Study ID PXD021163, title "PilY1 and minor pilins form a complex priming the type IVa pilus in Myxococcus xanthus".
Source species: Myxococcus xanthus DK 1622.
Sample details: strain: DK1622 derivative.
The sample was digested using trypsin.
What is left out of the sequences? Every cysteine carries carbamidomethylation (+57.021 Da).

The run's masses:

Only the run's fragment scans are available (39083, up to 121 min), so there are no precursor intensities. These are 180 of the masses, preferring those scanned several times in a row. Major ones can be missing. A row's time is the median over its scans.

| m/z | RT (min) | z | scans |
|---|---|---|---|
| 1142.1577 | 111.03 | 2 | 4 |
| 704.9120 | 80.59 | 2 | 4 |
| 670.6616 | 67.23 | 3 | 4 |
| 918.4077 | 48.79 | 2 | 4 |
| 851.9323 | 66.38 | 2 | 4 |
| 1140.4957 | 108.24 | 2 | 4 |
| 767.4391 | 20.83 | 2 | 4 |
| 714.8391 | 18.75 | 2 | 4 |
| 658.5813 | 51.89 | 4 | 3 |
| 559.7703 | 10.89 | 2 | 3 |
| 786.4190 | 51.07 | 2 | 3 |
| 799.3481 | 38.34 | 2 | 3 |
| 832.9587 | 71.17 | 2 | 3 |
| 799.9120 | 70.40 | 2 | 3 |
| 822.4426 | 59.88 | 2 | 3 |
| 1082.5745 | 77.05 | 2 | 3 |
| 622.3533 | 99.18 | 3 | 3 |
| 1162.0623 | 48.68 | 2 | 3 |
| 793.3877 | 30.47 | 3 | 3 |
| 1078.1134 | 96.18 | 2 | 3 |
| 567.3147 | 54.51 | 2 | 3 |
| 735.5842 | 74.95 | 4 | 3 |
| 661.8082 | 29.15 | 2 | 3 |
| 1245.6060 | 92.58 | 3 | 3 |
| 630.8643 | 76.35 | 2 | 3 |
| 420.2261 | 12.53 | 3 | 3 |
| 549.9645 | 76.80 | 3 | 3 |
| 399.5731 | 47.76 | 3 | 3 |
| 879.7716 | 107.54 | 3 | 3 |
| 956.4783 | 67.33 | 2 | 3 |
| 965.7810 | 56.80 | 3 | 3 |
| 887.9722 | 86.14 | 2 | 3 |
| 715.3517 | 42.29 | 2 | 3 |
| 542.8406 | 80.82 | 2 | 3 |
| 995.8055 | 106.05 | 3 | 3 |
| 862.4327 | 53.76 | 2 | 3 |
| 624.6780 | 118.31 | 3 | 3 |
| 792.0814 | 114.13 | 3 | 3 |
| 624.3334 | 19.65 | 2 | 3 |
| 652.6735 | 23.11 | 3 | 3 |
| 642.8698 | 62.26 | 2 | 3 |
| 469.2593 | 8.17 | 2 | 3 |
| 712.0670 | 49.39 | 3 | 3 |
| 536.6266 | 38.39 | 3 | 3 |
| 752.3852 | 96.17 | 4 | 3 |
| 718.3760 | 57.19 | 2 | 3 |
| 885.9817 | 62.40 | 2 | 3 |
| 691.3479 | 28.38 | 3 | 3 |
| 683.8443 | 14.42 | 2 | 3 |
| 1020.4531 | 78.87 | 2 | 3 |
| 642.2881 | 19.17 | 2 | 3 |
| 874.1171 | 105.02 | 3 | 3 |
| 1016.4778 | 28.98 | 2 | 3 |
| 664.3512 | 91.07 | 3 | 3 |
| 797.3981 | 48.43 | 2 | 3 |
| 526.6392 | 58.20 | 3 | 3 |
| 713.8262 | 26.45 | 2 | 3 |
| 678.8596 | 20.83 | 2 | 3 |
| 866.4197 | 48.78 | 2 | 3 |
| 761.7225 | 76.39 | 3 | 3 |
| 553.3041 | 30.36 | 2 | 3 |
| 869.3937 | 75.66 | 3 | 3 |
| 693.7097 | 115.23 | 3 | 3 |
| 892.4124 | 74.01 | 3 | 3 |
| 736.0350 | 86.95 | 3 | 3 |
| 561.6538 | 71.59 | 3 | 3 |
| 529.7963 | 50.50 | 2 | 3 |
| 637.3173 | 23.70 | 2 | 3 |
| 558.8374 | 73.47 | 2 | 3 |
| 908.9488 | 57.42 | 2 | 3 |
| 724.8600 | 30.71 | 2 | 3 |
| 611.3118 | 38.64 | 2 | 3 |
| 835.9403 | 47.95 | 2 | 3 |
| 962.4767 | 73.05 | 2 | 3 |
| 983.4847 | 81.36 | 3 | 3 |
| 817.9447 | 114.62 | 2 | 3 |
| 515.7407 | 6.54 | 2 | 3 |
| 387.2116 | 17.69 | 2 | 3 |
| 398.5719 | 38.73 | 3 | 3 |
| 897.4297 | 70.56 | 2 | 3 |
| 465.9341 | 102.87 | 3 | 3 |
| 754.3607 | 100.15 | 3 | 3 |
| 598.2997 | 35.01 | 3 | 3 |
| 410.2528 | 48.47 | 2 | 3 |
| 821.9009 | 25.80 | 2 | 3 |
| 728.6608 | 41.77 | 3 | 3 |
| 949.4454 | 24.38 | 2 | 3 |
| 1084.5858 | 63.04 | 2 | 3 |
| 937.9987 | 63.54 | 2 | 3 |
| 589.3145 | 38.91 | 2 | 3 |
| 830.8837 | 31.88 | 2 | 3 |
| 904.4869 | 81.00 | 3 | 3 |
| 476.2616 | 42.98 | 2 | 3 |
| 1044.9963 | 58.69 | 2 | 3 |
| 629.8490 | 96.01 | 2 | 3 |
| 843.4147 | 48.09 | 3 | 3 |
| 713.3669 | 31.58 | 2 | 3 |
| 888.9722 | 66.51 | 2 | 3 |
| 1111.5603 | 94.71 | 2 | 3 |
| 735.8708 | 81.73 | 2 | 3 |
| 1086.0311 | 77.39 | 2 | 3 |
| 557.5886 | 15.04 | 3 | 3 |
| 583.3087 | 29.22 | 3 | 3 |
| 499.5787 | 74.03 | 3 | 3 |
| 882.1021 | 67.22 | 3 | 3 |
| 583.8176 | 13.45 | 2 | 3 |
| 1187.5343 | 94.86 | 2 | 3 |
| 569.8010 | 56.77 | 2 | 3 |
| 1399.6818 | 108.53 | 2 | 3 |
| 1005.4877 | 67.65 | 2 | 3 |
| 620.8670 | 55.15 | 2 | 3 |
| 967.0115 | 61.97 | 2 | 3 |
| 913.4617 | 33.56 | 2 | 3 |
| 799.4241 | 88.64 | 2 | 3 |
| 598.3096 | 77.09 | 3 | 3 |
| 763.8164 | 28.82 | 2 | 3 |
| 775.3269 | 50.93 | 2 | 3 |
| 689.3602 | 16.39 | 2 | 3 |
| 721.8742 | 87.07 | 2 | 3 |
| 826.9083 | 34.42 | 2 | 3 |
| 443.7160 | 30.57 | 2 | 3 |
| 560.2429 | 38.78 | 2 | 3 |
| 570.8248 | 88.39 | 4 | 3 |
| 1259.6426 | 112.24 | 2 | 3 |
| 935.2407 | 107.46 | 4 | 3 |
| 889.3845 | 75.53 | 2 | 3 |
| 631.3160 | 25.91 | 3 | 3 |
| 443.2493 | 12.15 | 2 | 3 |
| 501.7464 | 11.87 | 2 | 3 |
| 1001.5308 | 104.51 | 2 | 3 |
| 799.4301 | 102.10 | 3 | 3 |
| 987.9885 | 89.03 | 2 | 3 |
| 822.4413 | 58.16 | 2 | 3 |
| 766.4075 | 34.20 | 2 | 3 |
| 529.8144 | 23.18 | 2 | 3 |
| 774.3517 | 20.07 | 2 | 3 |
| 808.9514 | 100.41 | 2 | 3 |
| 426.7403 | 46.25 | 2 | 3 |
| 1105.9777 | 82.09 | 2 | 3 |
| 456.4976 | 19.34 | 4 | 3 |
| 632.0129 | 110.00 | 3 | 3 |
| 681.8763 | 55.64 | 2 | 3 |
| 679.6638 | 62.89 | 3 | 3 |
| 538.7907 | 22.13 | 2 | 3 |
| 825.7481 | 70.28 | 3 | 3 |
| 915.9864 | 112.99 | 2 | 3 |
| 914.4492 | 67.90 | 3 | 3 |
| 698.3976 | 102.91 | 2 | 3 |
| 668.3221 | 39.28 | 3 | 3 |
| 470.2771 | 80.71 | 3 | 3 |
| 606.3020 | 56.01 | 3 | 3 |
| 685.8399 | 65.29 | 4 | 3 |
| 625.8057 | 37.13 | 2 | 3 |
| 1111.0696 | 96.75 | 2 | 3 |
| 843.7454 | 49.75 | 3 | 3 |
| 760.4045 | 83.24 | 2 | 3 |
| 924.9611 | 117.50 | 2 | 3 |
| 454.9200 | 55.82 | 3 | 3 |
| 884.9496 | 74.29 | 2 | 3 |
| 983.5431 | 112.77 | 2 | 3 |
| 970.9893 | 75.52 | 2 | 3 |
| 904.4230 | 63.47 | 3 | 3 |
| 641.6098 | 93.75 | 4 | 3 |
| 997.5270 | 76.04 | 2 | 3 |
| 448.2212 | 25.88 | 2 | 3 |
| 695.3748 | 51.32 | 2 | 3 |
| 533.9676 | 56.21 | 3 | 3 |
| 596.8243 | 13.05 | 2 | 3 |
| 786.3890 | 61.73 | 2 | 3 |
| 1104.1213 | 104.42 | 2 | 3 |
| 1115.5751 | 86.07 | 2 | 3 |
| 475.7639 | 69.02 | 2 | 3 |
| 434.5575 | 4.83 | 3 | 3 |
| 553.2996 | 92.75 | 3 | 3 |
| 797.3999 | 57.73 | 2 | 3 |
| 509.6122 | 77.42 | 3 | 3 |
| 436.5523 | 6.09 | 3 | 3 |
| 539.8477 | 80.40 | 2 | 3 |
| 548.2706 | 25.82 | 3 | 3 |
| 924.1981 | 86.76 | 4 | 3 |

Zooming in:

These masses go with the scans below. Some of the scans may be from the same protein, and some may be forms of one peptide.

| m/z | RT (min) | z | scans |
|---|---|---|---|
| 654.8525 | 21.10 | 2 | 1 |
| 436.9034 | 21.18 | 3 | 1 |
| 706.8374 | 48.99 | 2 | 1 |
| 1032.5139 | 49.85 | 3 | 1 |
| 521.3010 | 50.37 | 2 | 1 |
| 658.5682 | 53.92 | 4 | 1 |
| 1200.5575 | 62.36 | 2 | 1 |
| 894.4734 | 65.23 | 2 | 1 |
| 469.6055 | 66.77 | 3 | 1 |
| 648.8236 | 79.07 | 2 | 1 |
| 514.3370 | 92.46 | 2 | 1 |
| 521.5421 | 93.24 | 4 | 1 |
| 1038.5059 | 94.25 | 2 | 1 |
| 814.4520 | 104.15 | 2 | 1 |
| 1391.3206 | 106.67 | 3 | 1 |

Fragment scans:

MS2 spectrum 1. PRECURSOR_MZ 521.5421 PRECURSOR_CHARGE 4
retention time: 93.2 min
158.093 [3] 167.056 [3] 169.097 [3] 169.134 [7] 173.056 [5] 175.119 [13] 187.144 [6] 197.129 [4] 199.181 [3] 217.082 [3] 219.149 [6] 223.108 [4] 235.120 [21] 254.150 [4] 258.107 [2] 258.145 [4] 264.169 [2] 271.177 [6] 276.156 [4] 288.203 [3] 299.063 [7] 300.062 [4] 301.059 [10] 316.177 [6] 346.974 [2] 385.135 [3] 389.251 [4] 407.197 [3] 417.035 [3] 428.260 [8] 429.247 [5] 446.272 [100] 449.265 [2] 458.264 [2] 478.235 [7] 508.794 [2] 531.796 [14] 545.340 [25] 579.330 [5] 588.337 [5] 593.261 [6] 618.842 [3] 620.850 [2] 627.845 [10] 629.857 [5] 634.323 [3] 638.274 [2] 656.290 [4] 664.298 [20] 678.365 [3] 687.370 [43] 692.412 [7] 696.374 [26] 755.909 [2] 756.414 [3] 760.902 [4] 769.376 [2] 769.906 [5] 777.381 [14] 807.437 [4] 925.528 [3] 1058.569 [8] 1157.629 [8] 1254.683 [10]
Match: HPVTGRPLGFLTDFVGTLR 0.99
From: LysM domain protein (MXAN_3001, Q1D813)
Identified fragments: 158.093 -> y1-NH3, 169.134 -> internal-PV-CO, 175.119 -> y1, 197.129 -> internal-PV, 217.082 -> internal-TD, 235.120 -> b2, 258.145 -> internal-VTG, 264.169 -> y5-H2O^2+, 271.177 -> y2-NH3, 288.203 -> y2, 316.177 -> b3-H2O, 389.251 -> y3, 428.260 -> y4-H2O, 429.247 -> y4-NH3, 446.272 -> y4, 458.264 -> b9^2+, 531.796 -> b10^2+, 545.340 -> y5, 579.330 -> b11-H2O^2+, 588.337 -> b11^2+, 629.857 -> b12-H2O^2+, 687.370 -> b13-H2O^2+, 692.412 -> y6, 696.374 -> b13^2+, 760.902 -> b14-H2O^2+, 769.906 -> b14^2+, 807.437 -> y7

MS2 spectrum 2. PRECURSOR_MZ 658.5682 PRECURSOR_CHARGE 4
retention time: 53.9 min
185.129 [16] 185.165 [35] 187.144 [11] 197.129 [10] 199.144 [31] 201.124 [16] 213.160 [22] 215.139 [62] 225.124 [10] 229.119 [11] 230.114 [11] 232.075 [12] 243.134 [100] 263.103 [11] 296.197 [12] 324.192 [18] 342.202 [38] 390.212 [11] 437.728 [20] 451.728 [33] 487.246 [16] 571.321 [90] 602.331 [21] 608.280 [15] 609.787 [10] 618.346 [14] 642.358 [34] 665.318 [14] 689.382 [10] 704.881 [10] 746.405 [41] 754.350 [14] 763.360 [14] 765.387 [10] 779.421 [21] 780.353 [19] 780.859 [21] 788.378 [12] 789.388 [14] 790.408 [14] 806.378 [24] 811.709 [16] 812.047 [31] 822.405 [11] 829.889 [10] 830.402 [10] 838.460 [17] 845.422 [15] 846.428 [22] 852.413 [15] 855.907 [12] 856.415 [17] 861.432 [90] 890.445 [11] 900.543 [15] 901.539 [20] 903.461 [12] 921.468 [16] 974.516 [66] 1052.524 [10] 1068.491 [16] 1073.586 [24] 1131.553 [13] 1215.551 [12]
Match: VVATHEAGHAVCALFCEHAPAIDR 0.90
From: ATP-dependent metalloprotease, FtsH family (MXAN_2898, Q1D8B4)
Identified fragments: 199.144 -> b2, 390.212 -> y7^2+, 451.728 -> b9^2+, 487.246 -> b10^2+, 571.321 -> y5, 608.280 -> y10^2+, 642.358 -> y6, 754.350 -> y20^3+, 765.387 -> b8, 779.421 -> y7, 780.353 -> y13^2+, 780.859 -> y13^2+ 13C, 811.709 -> y22^3+, 812.047 -> y22^3+ 13C, 829.889 -> y14^2+, 890.445 -> y8-H2O, 1068.491 -> y9, 1215.551 -> y10

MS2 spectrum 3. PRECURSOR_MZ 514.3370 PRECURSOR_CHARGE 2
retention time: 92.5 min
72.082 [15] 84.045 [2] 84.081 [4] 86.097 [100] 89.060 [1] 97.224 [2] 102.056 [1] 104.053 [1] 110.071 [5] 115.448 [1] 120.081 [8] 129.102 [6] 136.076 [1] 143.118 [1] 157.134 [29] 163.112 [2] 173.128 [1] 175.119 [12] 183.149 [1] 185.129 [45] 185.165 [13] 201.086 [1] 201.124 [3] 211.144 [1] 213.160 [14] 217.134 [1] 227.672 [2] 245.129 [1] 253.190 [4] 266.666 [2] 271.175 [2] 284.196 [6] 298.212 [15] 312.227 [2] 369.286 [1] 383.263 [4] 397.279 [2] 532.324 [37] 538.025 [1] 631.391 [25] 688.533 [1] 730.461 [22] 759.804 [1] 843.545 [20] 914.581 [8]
Match: IALVVPFIR 0.99
From: Type I restriction enzyme R protein N-terminal domain-containing protein (MXAN_6798, Q1CXF8)
Identified fragments: 72.082 -> immonium V, 86.097 -> immonium L/I, 120.081 -> immonium F, 157.134 -> a2, 175.119 -> y1, 185.129 -> b2, 185.165 -> internal-LV-CO, 213.160 -> internal-LV, 217.134 -> internal-PF-CO, 245.129 -> internal-PF, 266.666 -> y4^2+, 271.175 -> y2-NH3, 284.196 -> internal-ALV, 298.212 -> b3, 312.227 -> internal-LVV, 369.286 -> a4, 383.263 -> internal-ALVV, 397.279 -> b4, 532.324 -> y4, 631.391 -> y5, 730.461 -> y6, 843.545 -> y7, 914.581 -> y8

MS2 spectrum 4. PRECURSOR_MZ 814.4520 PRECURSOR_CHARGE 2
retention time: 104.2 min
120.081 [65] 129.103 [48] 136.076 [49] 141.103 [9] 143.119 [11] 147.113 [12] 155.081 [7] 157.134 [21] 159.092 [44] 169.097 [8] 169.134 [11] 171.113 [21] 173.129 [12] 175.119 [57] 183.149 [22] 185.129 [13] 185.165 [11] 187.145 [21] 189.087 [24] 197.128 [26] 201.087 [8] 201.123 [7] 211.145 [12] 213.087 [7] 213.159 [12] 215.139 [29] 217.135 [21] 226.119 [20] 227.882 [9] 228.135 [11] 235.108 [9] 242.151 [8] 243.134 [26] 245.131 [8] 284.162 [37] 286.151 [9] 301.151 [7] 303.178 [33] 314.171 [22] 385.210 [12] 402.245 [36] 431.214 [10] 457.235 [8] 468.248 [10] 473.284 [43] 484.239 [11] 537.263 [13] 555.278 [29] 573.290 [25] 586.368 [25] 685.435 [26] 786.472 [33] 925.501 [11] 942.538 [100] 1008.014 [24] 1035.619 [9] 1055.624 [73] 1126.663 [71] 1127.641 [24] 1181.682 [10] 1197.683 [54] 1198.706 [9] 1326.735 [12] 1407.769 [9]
Match: STLEAAIQEVLAVQR 0.99
From: ATP-dependent metalloprotease, FtsH family (MXAN_2898, Q1D8B4)
Identified fragments: 143.119 -> internal-AV-CO, 157.134 -> internal-AI-CO, 171.113 -> internal-AV, 175.119 -> y1, 185.129 -> internal-AI, 185.165 -> internal-VL-CO, 187.145 -> internal-TL-CO, 189.087 -> b2, 197.128 -> internal-TL-H2O, 201.087 -> internal-EA, 213.159 -> internal-VL, 215.139 -> internal-TL, 228.135 -> internal-VQ, 242.151 -> internal-IQ, 243.134 -> internal-LE, 284.162 -> b3-H2O, 286.151 -> y2-NH3, 303.178 -> y2, 314.171 -> internal-LEA, 385.210 -> internal-LEAA, 402.245 -> y3, 431.214 -> b4, 473.284 -> y4, 484.239 -> b5-H2O, 555.278 -> b6-H2O, 573.290 -> b6, 586.368 -> y5, 685.435 -> y6, 925.501 -> y8-NH3, 942.538 -> y8, 1055.624 -> y9, 1126.663 -> y10, 1197.683 -> y11, 1326.735 -> y12

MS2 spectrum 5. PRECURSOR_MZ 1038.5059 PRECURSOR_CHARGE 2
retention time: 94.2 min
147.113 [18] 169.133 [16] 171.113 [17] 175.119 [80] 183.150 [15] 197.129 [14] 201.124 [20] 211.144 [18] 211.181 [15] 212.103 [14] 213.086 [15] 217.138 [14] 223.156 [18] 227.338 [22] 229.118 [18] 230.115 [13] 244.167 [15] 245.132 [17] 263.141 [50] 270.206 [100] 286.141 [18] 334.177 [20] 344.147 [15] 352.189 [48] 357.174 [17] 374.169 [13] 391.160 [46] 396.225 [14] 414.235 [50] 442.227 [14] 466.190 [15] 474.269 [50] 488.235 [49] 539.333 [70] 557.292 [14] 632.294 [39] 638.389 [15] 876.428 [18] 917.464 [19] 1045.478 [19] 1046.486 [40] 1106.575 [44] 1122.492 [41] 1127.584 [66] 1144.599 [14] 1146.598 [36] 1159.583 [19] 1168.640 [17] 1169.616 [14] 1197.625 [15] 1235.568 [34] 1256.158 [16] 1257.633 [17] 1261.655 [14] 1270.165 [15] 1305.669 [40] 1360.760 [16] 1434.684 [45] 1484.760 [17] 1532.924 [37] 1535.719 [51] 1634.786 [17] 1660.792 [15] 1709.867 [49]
Match: VGDGIVTAQIMDTWDGIER 0.90
From: LysM domain protein (MXAN_3001, Q1D813)
Identified fragments: 175.119 -> y1, 414.235 -> a5, 442.227 -> b5, 474.269 -> y4, 876.428 -> y7, 1122.492 -> y9, 1235.568 -> y10, 1434.684 -> y12, 1535.719 -> y13, 1634.786 -> y14
Probable co-eluting peptide: ADFGIAFTEDGPQPAKLEVPISVVGSPEDK [z=3] - 147.113 -> y1, 391.160 -> b4, 488.235 -> y4, 632.294 -> y6, 917.464 -> y9

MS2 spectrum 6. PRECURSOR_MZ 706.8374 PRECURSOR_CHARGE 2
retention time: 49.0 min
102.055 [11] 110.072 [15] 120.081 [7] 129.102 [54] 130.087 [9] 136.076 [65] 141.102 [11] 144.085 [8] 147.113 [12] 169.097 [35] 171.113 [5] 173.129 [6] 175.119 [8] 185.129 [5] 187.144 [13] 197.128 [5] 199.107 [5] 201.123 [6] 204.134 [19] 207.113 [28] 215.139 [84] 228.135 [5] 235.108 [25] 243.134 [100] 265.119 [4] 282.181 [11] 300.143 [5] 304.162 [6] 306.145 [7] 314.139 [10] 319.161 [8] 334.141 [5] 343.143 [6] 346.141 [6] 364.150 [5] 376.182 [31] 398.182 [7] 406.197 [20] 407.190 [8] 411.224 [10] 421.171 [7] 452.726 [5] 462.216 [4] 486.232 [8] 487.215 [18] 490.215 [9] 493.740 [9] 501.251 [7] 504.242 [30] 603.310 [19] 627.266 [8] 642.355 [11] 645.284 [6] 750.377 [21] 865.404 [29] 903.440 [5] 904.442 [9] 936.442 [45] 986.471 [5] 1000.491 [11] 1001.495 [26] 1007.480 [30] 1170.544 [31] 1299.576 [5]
Match: LEYAADFVQGDGK 0.99
From: Type I restriction enzyme R protein N-terminal domain-containing protein (MXAN_6798, Q1CXF8)
Identified fragments: 102.055 -> immonium E, 120.081 -> immonium F, 129.102 -> y1-H2O, 130.087 -> y1-NH3, 136.076 -> immonium Y, 147.113 -> y1, 204.134 -> y2, 207.113 -> internal-YA-CO, 215.139 -> a2, 228.135 -> internal-VQ, 235.108 -> internal-YA, 243.134 -> b2, 306.145 -> internal-YAA, 319.161 -> y3, 334.141 -> internal-ADF, 346.141 -> internal-EYA-H2O, 364.150 -> internal-EYA, 376.182 -> y4, 406.197 -> b3, 421.171 -> internal-YAAD, 486.232 -> y5-H2O, 487.215 -> y5-NH3, 504.242 -> y5, 603.310 -> y6, 645.284 -> b6-H2O, 750.377 -> y7, 865.404 -> y8, 936.442 -> y9, 1007.480 -> y10, 1170.544 -> y11, 1299.576 -> y12

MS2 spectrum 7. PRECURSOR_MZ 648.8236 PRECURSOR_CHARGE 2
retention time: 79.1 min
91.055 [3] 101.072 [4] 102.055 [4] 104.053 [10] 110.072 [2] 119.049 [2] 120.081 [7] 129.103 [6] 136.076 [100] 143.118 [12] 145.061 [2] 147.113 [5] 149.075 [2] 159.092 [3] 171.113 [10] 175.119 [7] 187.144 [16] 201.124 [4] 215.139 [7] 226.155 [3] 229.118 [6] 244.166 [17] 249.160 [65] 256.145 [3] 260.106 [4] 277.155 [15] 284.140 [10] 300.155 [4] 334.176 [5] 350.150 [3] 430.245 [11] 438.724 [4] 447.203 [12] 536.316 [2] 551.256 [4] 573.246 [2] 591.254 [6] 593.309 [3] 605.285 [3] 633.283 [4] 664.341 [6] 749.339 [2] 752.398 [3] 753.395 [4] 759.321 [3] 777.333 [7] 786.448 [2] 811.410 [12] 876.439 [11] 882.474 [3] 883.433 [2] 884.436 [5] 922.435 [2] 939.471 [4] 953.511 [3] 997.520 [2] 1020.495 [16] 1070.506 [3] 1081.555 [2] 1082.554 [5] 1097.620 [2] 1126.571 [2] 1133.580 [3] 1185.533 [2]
Match: YLGSPWYWPK 0.99
From: LysM domain protein (MXAN_3001, Q1D813)
Identified fragments: 129.103 -> y1-H2O, 136.076 -> immonium Y, 143.118 -> internal-LG-CO, 145.061 -> internal-GS, 147.113 -> y1, 159.092 -> immonium W, 171.113 -> internal-LG, 226.155 -> y2-H2O, 244.166 -> y2, 249.160 -> a2, 256.145 -> internal-PW-CO, 277.155 -> b2, 284.140 -> internal-PW, 334.176 -> b3, 350.150 -> internal-WY, 430.245 -> y3, 438.724 -> y6^2+, 447.203 -> internal-PWY, 593.309 -> y4, 633.283 -> internal-PWYW, 876.439 -> y6, 1020.495 -> y8, 1133.580 -> y9
Probable co-eluting peptide: LDMQFINFRD [z=2] - 229.118 -> b2, 551.256 -> y4, 664.341 -> y5, 811.410 -> y6, 939.471 -> y7, 1070.506 -> y8, 1185.533 -> y9

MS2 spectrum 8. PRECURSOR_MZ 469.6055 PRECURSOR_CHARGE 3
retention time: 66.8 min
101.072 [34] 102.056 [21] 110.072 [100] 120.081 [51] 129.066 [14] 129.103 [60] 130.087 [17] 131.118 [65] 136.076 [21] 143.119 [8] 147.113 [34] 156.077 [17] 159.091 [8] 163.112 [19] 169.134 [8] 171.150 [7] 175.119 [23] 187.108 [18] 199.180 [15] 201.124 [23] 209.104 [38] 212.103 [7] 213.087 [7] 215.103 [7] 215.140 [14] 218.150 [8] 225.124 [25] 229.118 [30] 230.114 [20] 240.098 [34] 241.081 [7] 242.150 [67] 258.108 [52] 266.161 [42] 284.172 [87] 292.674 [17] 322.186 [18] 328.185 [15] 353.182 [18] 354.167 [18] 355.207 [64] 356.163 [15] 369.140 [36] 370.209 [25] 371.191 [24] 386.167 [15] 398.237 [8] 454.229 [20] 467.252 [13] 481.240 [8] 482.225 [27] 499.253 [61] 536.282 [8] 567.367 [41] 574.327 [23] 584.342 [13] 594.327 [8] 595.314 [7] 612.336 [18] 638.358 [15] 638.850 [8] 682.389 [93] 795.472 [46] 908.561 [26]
Match: LQQEILDVLAHK 0.98
From: ATP-dependent metalloprotease, FtsH family (MXAN_2898, Q1D8B4)
Identified fragments: 101.072 -> immonium Q, 102.056 -> immonium E, 110.072 -> immonium H, 129.103 -> y1-H2O, 130.087 -> y1-NH3, 147.113 -> y1, 187.108 -> internal-DV-CO, 201.124 -> internal-LD-CO, 209.104 -> internal-AH, 215.103 -> internal-DV, 225.124 -> b2-NH3, 229.118 -> internal-LD, 230.114 -> internal-QE-CO, 240.098 -> internal-QE-H2O, 242.150 -> b2, 258.108 -> internal-QE, 266.161 -> y2-H2O, 284.172 -> y2, 322.186 -> internal-LAH, 328.185 -> internal-LDV, 353.182 -> b3-NH3, 355.207 -> y3, 370.209 -> b3, 371.191 -> internal-QEI, 386.167 -> internal-QQE, 398.237 -> y7^2+, 481.240 -> b4-H2O, 482.225 -> b4-NH3, 499.253 -> b4, 567.367 -> y5, 574.327 -> y10-H2O^2+, 584.342 -> a5, 594.327 -> b5-H2O, 595.314 -> b5-NH3, 612.336 -> b5, 638.358 -> y11-H2O^2+, 638.850 -> y11-NH3^2+, 682.389 -> y6, 795.472 -> y7, 908.561 -> y8

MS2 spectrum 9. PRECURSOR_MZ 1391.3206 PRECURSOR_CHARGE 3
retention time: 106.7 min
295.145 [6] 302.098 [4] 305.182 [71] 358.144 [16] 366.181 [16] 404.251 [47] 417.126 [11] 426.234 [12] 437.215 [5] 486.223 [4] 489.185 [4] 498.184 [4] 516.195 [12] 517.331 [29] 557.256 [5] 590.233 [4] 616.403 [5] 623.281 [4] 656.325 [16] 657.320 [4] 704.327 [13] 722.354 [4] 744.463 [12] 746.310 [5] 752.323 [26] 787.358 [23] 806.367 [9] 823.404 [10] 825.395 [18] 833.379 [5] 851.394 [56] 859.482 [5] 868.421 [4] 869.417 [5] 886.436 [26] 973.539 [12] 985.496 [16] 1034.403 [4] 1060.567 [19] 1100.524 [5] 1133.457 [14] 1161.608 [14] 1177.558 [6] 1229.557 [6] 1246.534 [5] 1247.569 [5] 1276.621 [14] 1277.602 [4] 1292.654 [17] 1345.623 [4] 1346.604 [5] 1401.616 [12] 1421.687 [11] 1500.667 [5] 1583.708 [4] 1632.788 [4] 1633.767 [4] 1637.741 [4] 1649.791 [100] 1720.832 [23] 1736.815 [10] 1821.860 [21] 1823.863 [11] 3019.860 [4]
Match: FFAAGEEVPTQVTEMVVDEGDVTAPMEMTSNDQVIVTGK 0.99
From: LysM domain protein (MXAN_3001, Q1D813)
Identified fragments: 295.145 -> b2, 302.098 -> internal-DEG, 305.182 -> y3, 358.144 -> internal-PME, 366.181 -> b3, 404.251 -> y4, 417.126 -> internal-DEGD, 426.234 -> internal-VPTQ, 437.215 -> b4, 489.185 -> internal-PMEM, 517.331 -> y5, 590.233 -> internal-PMEMT, 616.403 -> y6, 623.281 -> b6, 656.325 -> internal-PTQVTE, 744.463 -> y7, 752.323 -> b7, 823.404 -> a8, 825.395 -> y15^2+, 833.379 -> b8-H2O, 851.394 -> b8, 859.482 -> y8, 973.539 -> y9, 1060.567 -> y10, 1161.608 -> y11, 1177.558 -> b11, 1276.621 -> b12, 1292.654 -> y12, 1421.687 -> y13, 1632.788 -> y15-NH3, 1637.741 -> b15, 1649.791 -> y15, 1720.832 -> y16, 1736.815 -> b16, 1821.860 -> y17

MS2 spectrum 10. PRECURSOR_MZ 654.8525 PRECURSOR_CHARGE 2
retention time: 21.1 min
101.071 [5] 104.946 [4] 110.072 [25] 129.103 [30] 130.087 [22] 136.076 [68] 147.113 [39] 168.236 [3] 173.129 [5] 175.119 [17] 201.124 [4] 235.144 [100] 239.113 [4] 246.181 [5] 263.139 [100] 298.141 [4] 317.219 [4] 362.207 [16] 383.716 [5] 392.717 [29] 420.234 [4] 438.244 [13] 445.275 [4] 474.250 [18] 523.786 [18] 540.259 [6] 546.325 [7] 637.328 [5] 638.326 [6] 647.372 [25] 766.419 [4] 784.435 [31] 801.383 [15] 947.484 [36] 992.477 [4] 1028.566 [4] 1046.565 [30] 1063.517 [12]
Match: YVVYHTTQAVK 0.99
From: LysM domain protein (MXAN_3001, Q1D813)
Identified fragments: 101.071 -> immonium Q, 110.072 -> immonium H, 129.103 -> y1-H2O, 130.087 -> y1-NH3, 136.076 -> immonium Y, 147.113 -> y1, 235.144 -> a2, 239.113 -> internal-HT, 246.181 -> y2, 263.139 -> b2, 317.219 -> y3, 362.207 -> b3, 383.716 -> y7-H2O^2+, 392.717 -> y7^2+, 445.275 -> y4, 474.250 -> y8^2+, 523.786 -> y9^2+, 546.325 -> y5, 647.372 -> y6, 766.419 -> y7-H2O, 784.435 -> y7, 947.484 -> y8, 992.477 -> b8, 1028.566 -> y9-H2O, 1046.565 -> y9, 1063.517 -> b9

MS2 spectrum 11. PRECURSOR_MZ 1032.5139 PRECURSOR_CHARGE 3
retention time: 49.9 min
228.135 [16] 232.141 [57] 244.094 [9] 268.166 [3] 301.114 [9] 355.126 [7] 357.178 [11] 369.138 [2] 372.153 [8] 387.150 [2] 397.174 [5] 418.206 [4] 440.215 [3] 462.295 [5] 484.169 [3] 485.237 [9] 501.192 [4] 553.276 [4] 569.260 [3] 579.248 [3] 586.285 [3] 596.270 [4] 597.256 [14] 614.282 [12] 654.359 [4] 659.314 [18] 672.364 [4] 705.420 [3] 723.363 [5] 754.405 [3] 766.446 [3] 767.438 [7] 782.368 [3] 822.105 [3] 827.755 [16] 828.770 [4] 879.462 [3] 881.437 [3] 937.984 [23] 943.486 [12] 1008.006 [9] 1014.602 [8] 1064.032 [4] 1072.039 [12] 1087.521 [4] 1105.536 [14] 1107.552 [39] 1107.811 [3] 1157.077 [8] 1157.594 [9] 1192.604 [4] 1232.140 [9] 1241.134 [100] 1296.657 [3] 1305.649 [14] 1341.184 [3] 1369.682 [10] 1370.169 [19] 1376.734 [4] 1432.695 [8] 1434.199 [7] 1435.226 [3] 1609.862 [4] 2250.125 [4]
Match: LNEGAEPAVAQEGANVVKPDSARPFEADGR isolated at M+1 0.99
From: Type I restriction enzyme R protein N-terminal domain-containing protein (MXAN_6798, Q1CXF8)
Identified fragments: 228.135 -> b2, 232.141 -> y2, 244.094 -> internal-NE, 268.166 -> internal-PAV, 301.114 -> internal-NEG, 357.178 -> b3, 372.153 -> internal-NEGA, 387.150 -> internal-EGAE, 397.174 -> b4-NH3, 418.206 -> y4, 485.237 -> b5, 553.276 -> y10^2+, 586.285 -> a6, 596.270 -> b6-H2O, 597.256 -> b6-NH3, 614.282 -> b6, 659.314 -> y12^2+, 723.363 -> y13^2+, 782.368 -> b8, 879.462 -> y16^2+, 881.437 -> b9, 937.984 -> b19^2+, 943.486 -> y18^2+, 1008.006 -> y19^2+, 1072.039 -> y20^2+, 1087.521 -> y10-H2O, 1105.536 -> y10, 1107.552 -> y21^2+, 1157.077 -> y22^2+, 1192.604 -> y23^2+, 1232.140 -> y24-H2O^2+, 1241.134 -> y24^2+, 1296.657 -> y25-H2O^2+, 1305.649 -> y25^2+, 1341.184 -> y26^2+, 1369.682 -> y27^2+, 1434.199 -> y28^2+

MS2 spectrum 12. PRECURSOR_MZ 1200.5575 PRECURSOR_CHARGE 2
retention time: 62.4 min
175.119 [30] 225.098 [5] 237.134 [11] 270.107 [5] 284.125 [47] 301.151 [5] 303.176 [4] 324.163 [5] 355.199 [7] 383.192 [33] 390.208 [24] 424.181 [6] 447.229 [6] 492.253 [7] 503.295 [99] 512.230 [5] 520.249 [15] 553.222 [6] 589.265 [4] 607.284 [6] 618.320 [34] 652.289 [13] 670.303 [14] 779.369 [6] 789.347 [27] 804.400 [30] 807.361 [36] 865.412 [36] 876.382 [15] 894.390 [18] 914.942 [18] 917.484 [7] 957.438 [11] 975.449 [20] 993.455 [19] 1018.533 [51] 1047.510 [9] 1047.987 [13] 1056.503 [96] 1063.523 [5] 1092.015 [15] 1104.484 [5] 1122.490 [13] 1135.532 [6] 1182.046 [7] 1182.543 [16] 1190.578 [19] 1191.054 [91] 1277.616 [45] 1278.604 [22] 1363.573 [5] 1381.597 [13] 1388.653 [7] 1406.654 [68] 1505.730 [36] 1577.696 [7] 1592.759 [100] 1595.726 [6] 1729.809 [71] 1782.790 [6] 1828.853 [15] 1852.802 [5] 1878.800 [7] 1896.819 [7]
Match: ESAPGEVHSVESGDTLWDLSQR isolated at M+1 0.99
From: LysM domain protein (MXAN_3001, Q1D813)
Identified fragments: 175.119 -> y1, 225.098 -> internal-HS, 237.134 -> internal-VH, 270.107 -> b3-H2O, 284.125 -> internal-PGE, 303.176 -> y2, 324.163 -> internal-VHS, 383.192 -> internal-PGEV, 390.208 -> y3, 424.181 -> b5-H2O, 503.295 -> y4, 520.249 -> internal-PGEVH, 553.222 -> b6-H2O, 607.284 -> internal-PGEVHS, 618.320 -> y5, 652.289 -> b7-H2O, 670.303 -> b7, 779.369 -> a8, 789.347 -> b8-H2O, 804.400 -> y6, 807.361 -> b8, 865.412 -> y15^2+, 876.382 -> b9-H2O, 894.390 -> b9, 914.942 -> y16^2+, 917.484 -> y7, 975.449 -> b10-H2O, 993.455 -> b10, 1018.533 -> y8, 1047.510 -> y19-H2O^2+, 1047.987 -> y19-NH3^2+, 1056.503 -> y19^2+, 1092.015 -> y20^2+, 1104.484 -> b11-H2O, 1122.490 -> b11, 1135.532 -> y21^2+, 1190.578 -> y10, 1191.054 -> parent-H2O^2+, 1277.616 -> y11, 1363.573 -> b14-H2O, 1381.597 -> b14, 1388.653 -> y12-H2O, 1406.654 -> y12, 1505.730 -> y13, 1577.696 -> b16-H2O, 1592.759 -> y14, 1595.726 -> b16, 1729.809 -> y15, 1828.853 -> y16, 1878.800 -> b18-H2O, 1896.819 -> b18

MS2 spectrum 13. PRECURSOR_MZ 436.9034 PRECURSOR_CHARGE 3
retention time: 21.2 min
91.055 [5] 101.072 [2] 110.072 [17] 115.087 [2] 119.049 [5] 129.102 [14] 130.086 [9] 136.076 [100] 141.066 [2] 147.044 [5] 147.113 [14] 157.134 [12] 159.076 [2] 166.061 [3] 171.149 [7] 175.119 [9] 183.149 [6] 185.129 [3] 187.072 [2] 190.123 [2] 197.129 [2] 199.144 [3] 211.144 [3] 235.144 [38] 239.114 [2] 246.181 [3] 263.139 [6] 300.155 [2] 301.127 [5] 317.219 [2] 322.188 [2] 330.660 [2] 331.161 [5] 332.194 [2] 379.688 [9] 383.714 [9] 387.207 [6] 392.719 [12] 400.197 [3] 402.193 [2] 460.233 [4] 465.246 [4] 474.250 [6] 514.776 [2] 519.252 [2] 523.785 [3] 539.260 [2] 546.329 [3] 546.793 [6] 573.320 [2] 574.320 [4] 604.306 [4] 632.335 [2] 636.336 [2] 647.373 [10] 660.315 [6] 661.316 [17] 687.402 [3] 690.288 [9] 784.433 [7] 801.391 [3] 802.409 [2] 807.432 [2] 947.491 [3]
The same neutral mass as scan 10, in a different charge state and at about the same time. Recurring here: scan 10's y3, y5, y6, y7, y7^2+, y8, y8^2+ and y9^2+.
Match: YVVYHTTQAVK 0.99
From: LysM domain protein (MXAN_3001, Q1D813)
Identified fragments: 101.072 -> immonium Q, 110.072 -> immonium H, 129.102 -> y1-H2O, 130.086 -> y1-NH3, 136.076 -> immonium Y, 147.113 -> y1, 171.149 -> internal-VV-CO, 199.144 -> internal-VV, 235.144 -> a2, 239.114 -> internal-HT, 246.181 -> y2, 263.139 -> b2, 301.127 -> internal-YH, 317.219 -> y3, 331.161 -> internal-TTQ, 383.714 -> y7-H2O^2+, 392.719 -> y7^2+, 400.197 -> internal-VYH, 465.246 -> y8-H2O^2+, 474.250 -> y8^2+, 514.776 -> y9-H2O^2+, 523.785 -> y9^2+, 546.329 -> y5, 573.320 -> y10^2+, 647.373 -> y6, 784.433 -> y7, 947.491 -> y8

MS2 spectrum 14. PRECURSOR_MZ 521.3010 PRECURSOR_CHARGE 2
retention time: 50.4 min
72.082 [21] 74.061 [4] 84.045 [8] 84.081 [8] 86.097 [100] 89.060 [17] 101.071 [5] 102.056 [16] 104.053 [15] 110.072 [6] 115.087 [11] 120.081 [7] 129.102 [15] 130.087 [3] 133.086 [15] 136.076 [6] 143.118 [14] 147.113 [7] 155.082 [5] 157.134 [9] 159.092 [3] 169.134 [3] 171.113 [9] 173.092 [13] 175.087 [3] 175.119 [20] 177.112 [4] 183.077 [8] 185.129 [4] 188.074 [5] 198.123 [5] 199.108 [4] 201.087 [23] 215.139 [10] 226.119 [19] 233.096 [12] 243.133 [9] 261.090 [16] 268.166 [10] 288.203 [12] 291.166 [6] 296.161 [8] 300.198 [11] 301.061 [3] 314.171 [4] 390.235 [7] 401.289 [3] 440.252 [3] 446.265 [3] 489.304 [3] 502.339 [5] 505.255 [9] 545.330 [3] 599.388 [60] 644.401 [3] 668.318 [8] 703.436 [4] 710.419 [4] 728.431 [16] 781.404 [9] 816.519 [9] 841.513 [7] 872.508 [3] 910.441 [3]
Match: EAIEPTLLR 0.99
From: Type I restriction enzyme R protein N-terminal domain-containing protein (MXAN_6798, Q1CXF8)
Identified fragments: 74.061 -> immonium T, 84.045 -> immonium E-H2O, 86.097 -> immonium L/I, 102.056 -> a1, 157.134 -> internal-AI-CO, 171.113 -> internal-PT-CO, 173.092 -> a2, 175.119 -> y1, 183.077 -> b2-H2O, 185.129 -> internal-AI, 199.108 -> internal-PT, 201.087 -> b2, 215.139 -> internal-TL, 243.133 -> internal-IE, 288.203 -> y2, 296.161 -> b3-H2O, 300.198 -> y5^2+, 314.171 -> b3, 401.289 -> y3, 502.339 -> y4, 599.388 -> y5, 710.419 -> y6-H2O, 728.431 -> y6, 841.513 -> y7

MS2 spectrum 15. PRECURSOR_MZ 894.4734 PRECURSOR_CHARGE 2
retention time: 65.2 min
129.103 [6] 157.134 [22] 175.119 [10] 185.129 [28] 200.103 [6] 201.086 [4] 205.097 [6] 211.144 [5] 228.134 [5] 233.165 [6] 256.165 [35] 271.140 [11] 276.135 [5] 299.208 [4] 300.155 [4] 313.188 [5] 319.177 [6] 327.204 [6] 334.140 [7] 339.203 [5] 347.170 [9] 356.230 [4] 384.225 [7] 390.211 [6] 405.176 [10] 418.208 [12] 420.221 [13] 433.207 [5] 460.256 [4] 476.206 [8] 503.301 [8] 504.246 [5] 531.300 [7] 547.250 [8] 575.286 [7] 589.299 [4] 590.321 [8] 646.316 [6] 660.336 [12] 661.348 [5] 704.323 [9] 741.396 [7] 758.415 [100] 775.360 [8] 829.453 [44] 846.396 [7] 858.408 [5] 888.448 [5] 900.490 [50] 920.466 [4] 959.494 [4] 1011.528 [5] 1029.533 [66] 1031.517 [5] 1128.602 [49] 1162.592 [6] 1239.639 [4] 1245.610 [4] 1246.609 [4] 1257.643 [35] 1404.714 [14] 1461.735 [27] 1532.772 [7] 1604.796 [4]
Match: AIAAGFEVEAAPAGLGTSR 0.90
From: Type I restriction enzyme R protein N-terminal domain-containing protein (MXAN_6798, Q1CXF8)
Identified fragments: 157.134 -> a2, 175.119 -> y1, 185.129 -> b2, 200.103 -> internal-AAG, 201.086 -> internal-EA, 205.097 -> internal-GF, 228.134 -> internal-GLG, 256.165 -> b3, 276.135 -> internal-AGF, 299.208 -> a4, 300.155 -> internal-VEA, 313.188 -> internal-IAAG, 327.204 -> b4, 334.140 -> internal-GFE, 339.203 -> internal-PAGL, 347.170 -> internal-AAGF, 356.230 -> a5, 384.225 -> b5, 405.176 -> internal-AGFE, 420.221 -> y4, 433.207 -> internal-GFEV, 590.321 -> y6, 660.336 -> b7, 741.396 -> b8-H2O, 758.415 -> y8, 829.453 -> y9, 888.448 -> b9, 900.490 -> y10, 1011.528 -> y11-H2O, 1029.533 -> y11, 1128.602 -> y12, 1239.639 -> y13-H2O, 1257.643 -> y13, 1404.714 -> y14, 1461.735 -> y15, 1532.772 -> y16

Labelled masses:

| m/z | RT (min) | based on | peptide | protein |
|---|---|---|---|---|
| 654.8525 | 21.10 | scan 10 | YVVYHTTQAVK | LysM domain protein (Q1D813) |
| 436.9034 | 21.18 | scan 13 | YVVYHTTQAVK | LysM domain protein (Q1D813) |
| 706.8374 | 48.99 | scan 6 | LEYAADFVQGDGK | Type I restriction enzyme R protein N-terminal domain-containing protein (Q1CXF8) |
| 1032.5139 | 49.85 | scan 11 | LNEGAEPAVAQEGANVVKPDSARPFEADGR isolated at M+1 | Type I restriction enzyme R protein N-terminal domain-containing protein (Q1CXF8) |
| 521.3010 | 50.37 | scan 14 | EAIEPTLLR | Type I restriction enzyme R protein N-terminal domain-containing protein (Q1CXF8) |
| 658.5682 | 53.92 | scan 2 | VVATHEAGHAVCALFCEHAPAIDR | ATP-dependent metalloprotease, FtsH family (Q1D8B4) |
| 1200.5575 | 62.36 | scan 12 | ESAPGEVHSVESGDTLWDLSQR isolated at M+1 | LysM domain protein (Q1D813) |
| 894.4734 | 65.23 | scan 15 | AIAAGFEVEAAPAGLGTSR | Type I restriction enzyme R protein N-terminal domain-containing protein (Q1CXF8) |
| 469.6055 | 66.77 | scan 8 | LQQEILDVLAHK | ATP-dependent metalloprotease, FtsH family (Q1D8B4) |
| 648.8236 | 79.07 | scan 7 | YLGSPWYWPK | LysM domain protein (Q1D813) |
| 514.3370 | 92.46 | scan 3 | IALVVPFIR | Type I restriction enzyme R protein N-terminal domain-containing protein (Q1CXF8) |
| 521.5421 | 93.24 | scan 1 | HPVTGRPLGFLTDFVGTLR | LysM domain protein (Q1D813) |
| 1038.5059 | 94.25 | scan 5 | VGDGIVTAQIMDTWDGIER | LysM domain protein (Q1D813) |
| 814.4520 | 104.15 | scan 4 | STLEAAIQEVLAVQR | ATP-dependent metalloprotease, FtsH family (Q1D8B4) |
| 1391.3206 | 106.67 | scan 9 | FFAAGEEVPTQVTEMVVDEGDVTAPMEMTSNDQVIVTGK | LysM domain protein (Q1D813) |

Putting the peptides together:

- Scans 1, 5, 7, 9, 10, 12 and 13: 6 peptides of LysM domain protein (MXAN_3001, Q1D813). These scans cover residues 74-105, 127-165, 225-254 and 258-276 of its 411 residues.
- Scans 2, 4 and 8: 3 peptides of ATP-dependent metalloprotease, FtsH family (MXAN_2898, Q1D8B4). These scans cover residues 261-272, 517-540 and 643-657 of its 706 residues.
- Scans 3, 6, 11, 14 and 15: 5 peptides of Type I restriction enzyme R protein N-terminal domain-containing protein (MXAN_6798, Q1CXF8). These scans cover residues 28-36, 50-62, 227-235, 252-281 and 362-380 of its 430 residues.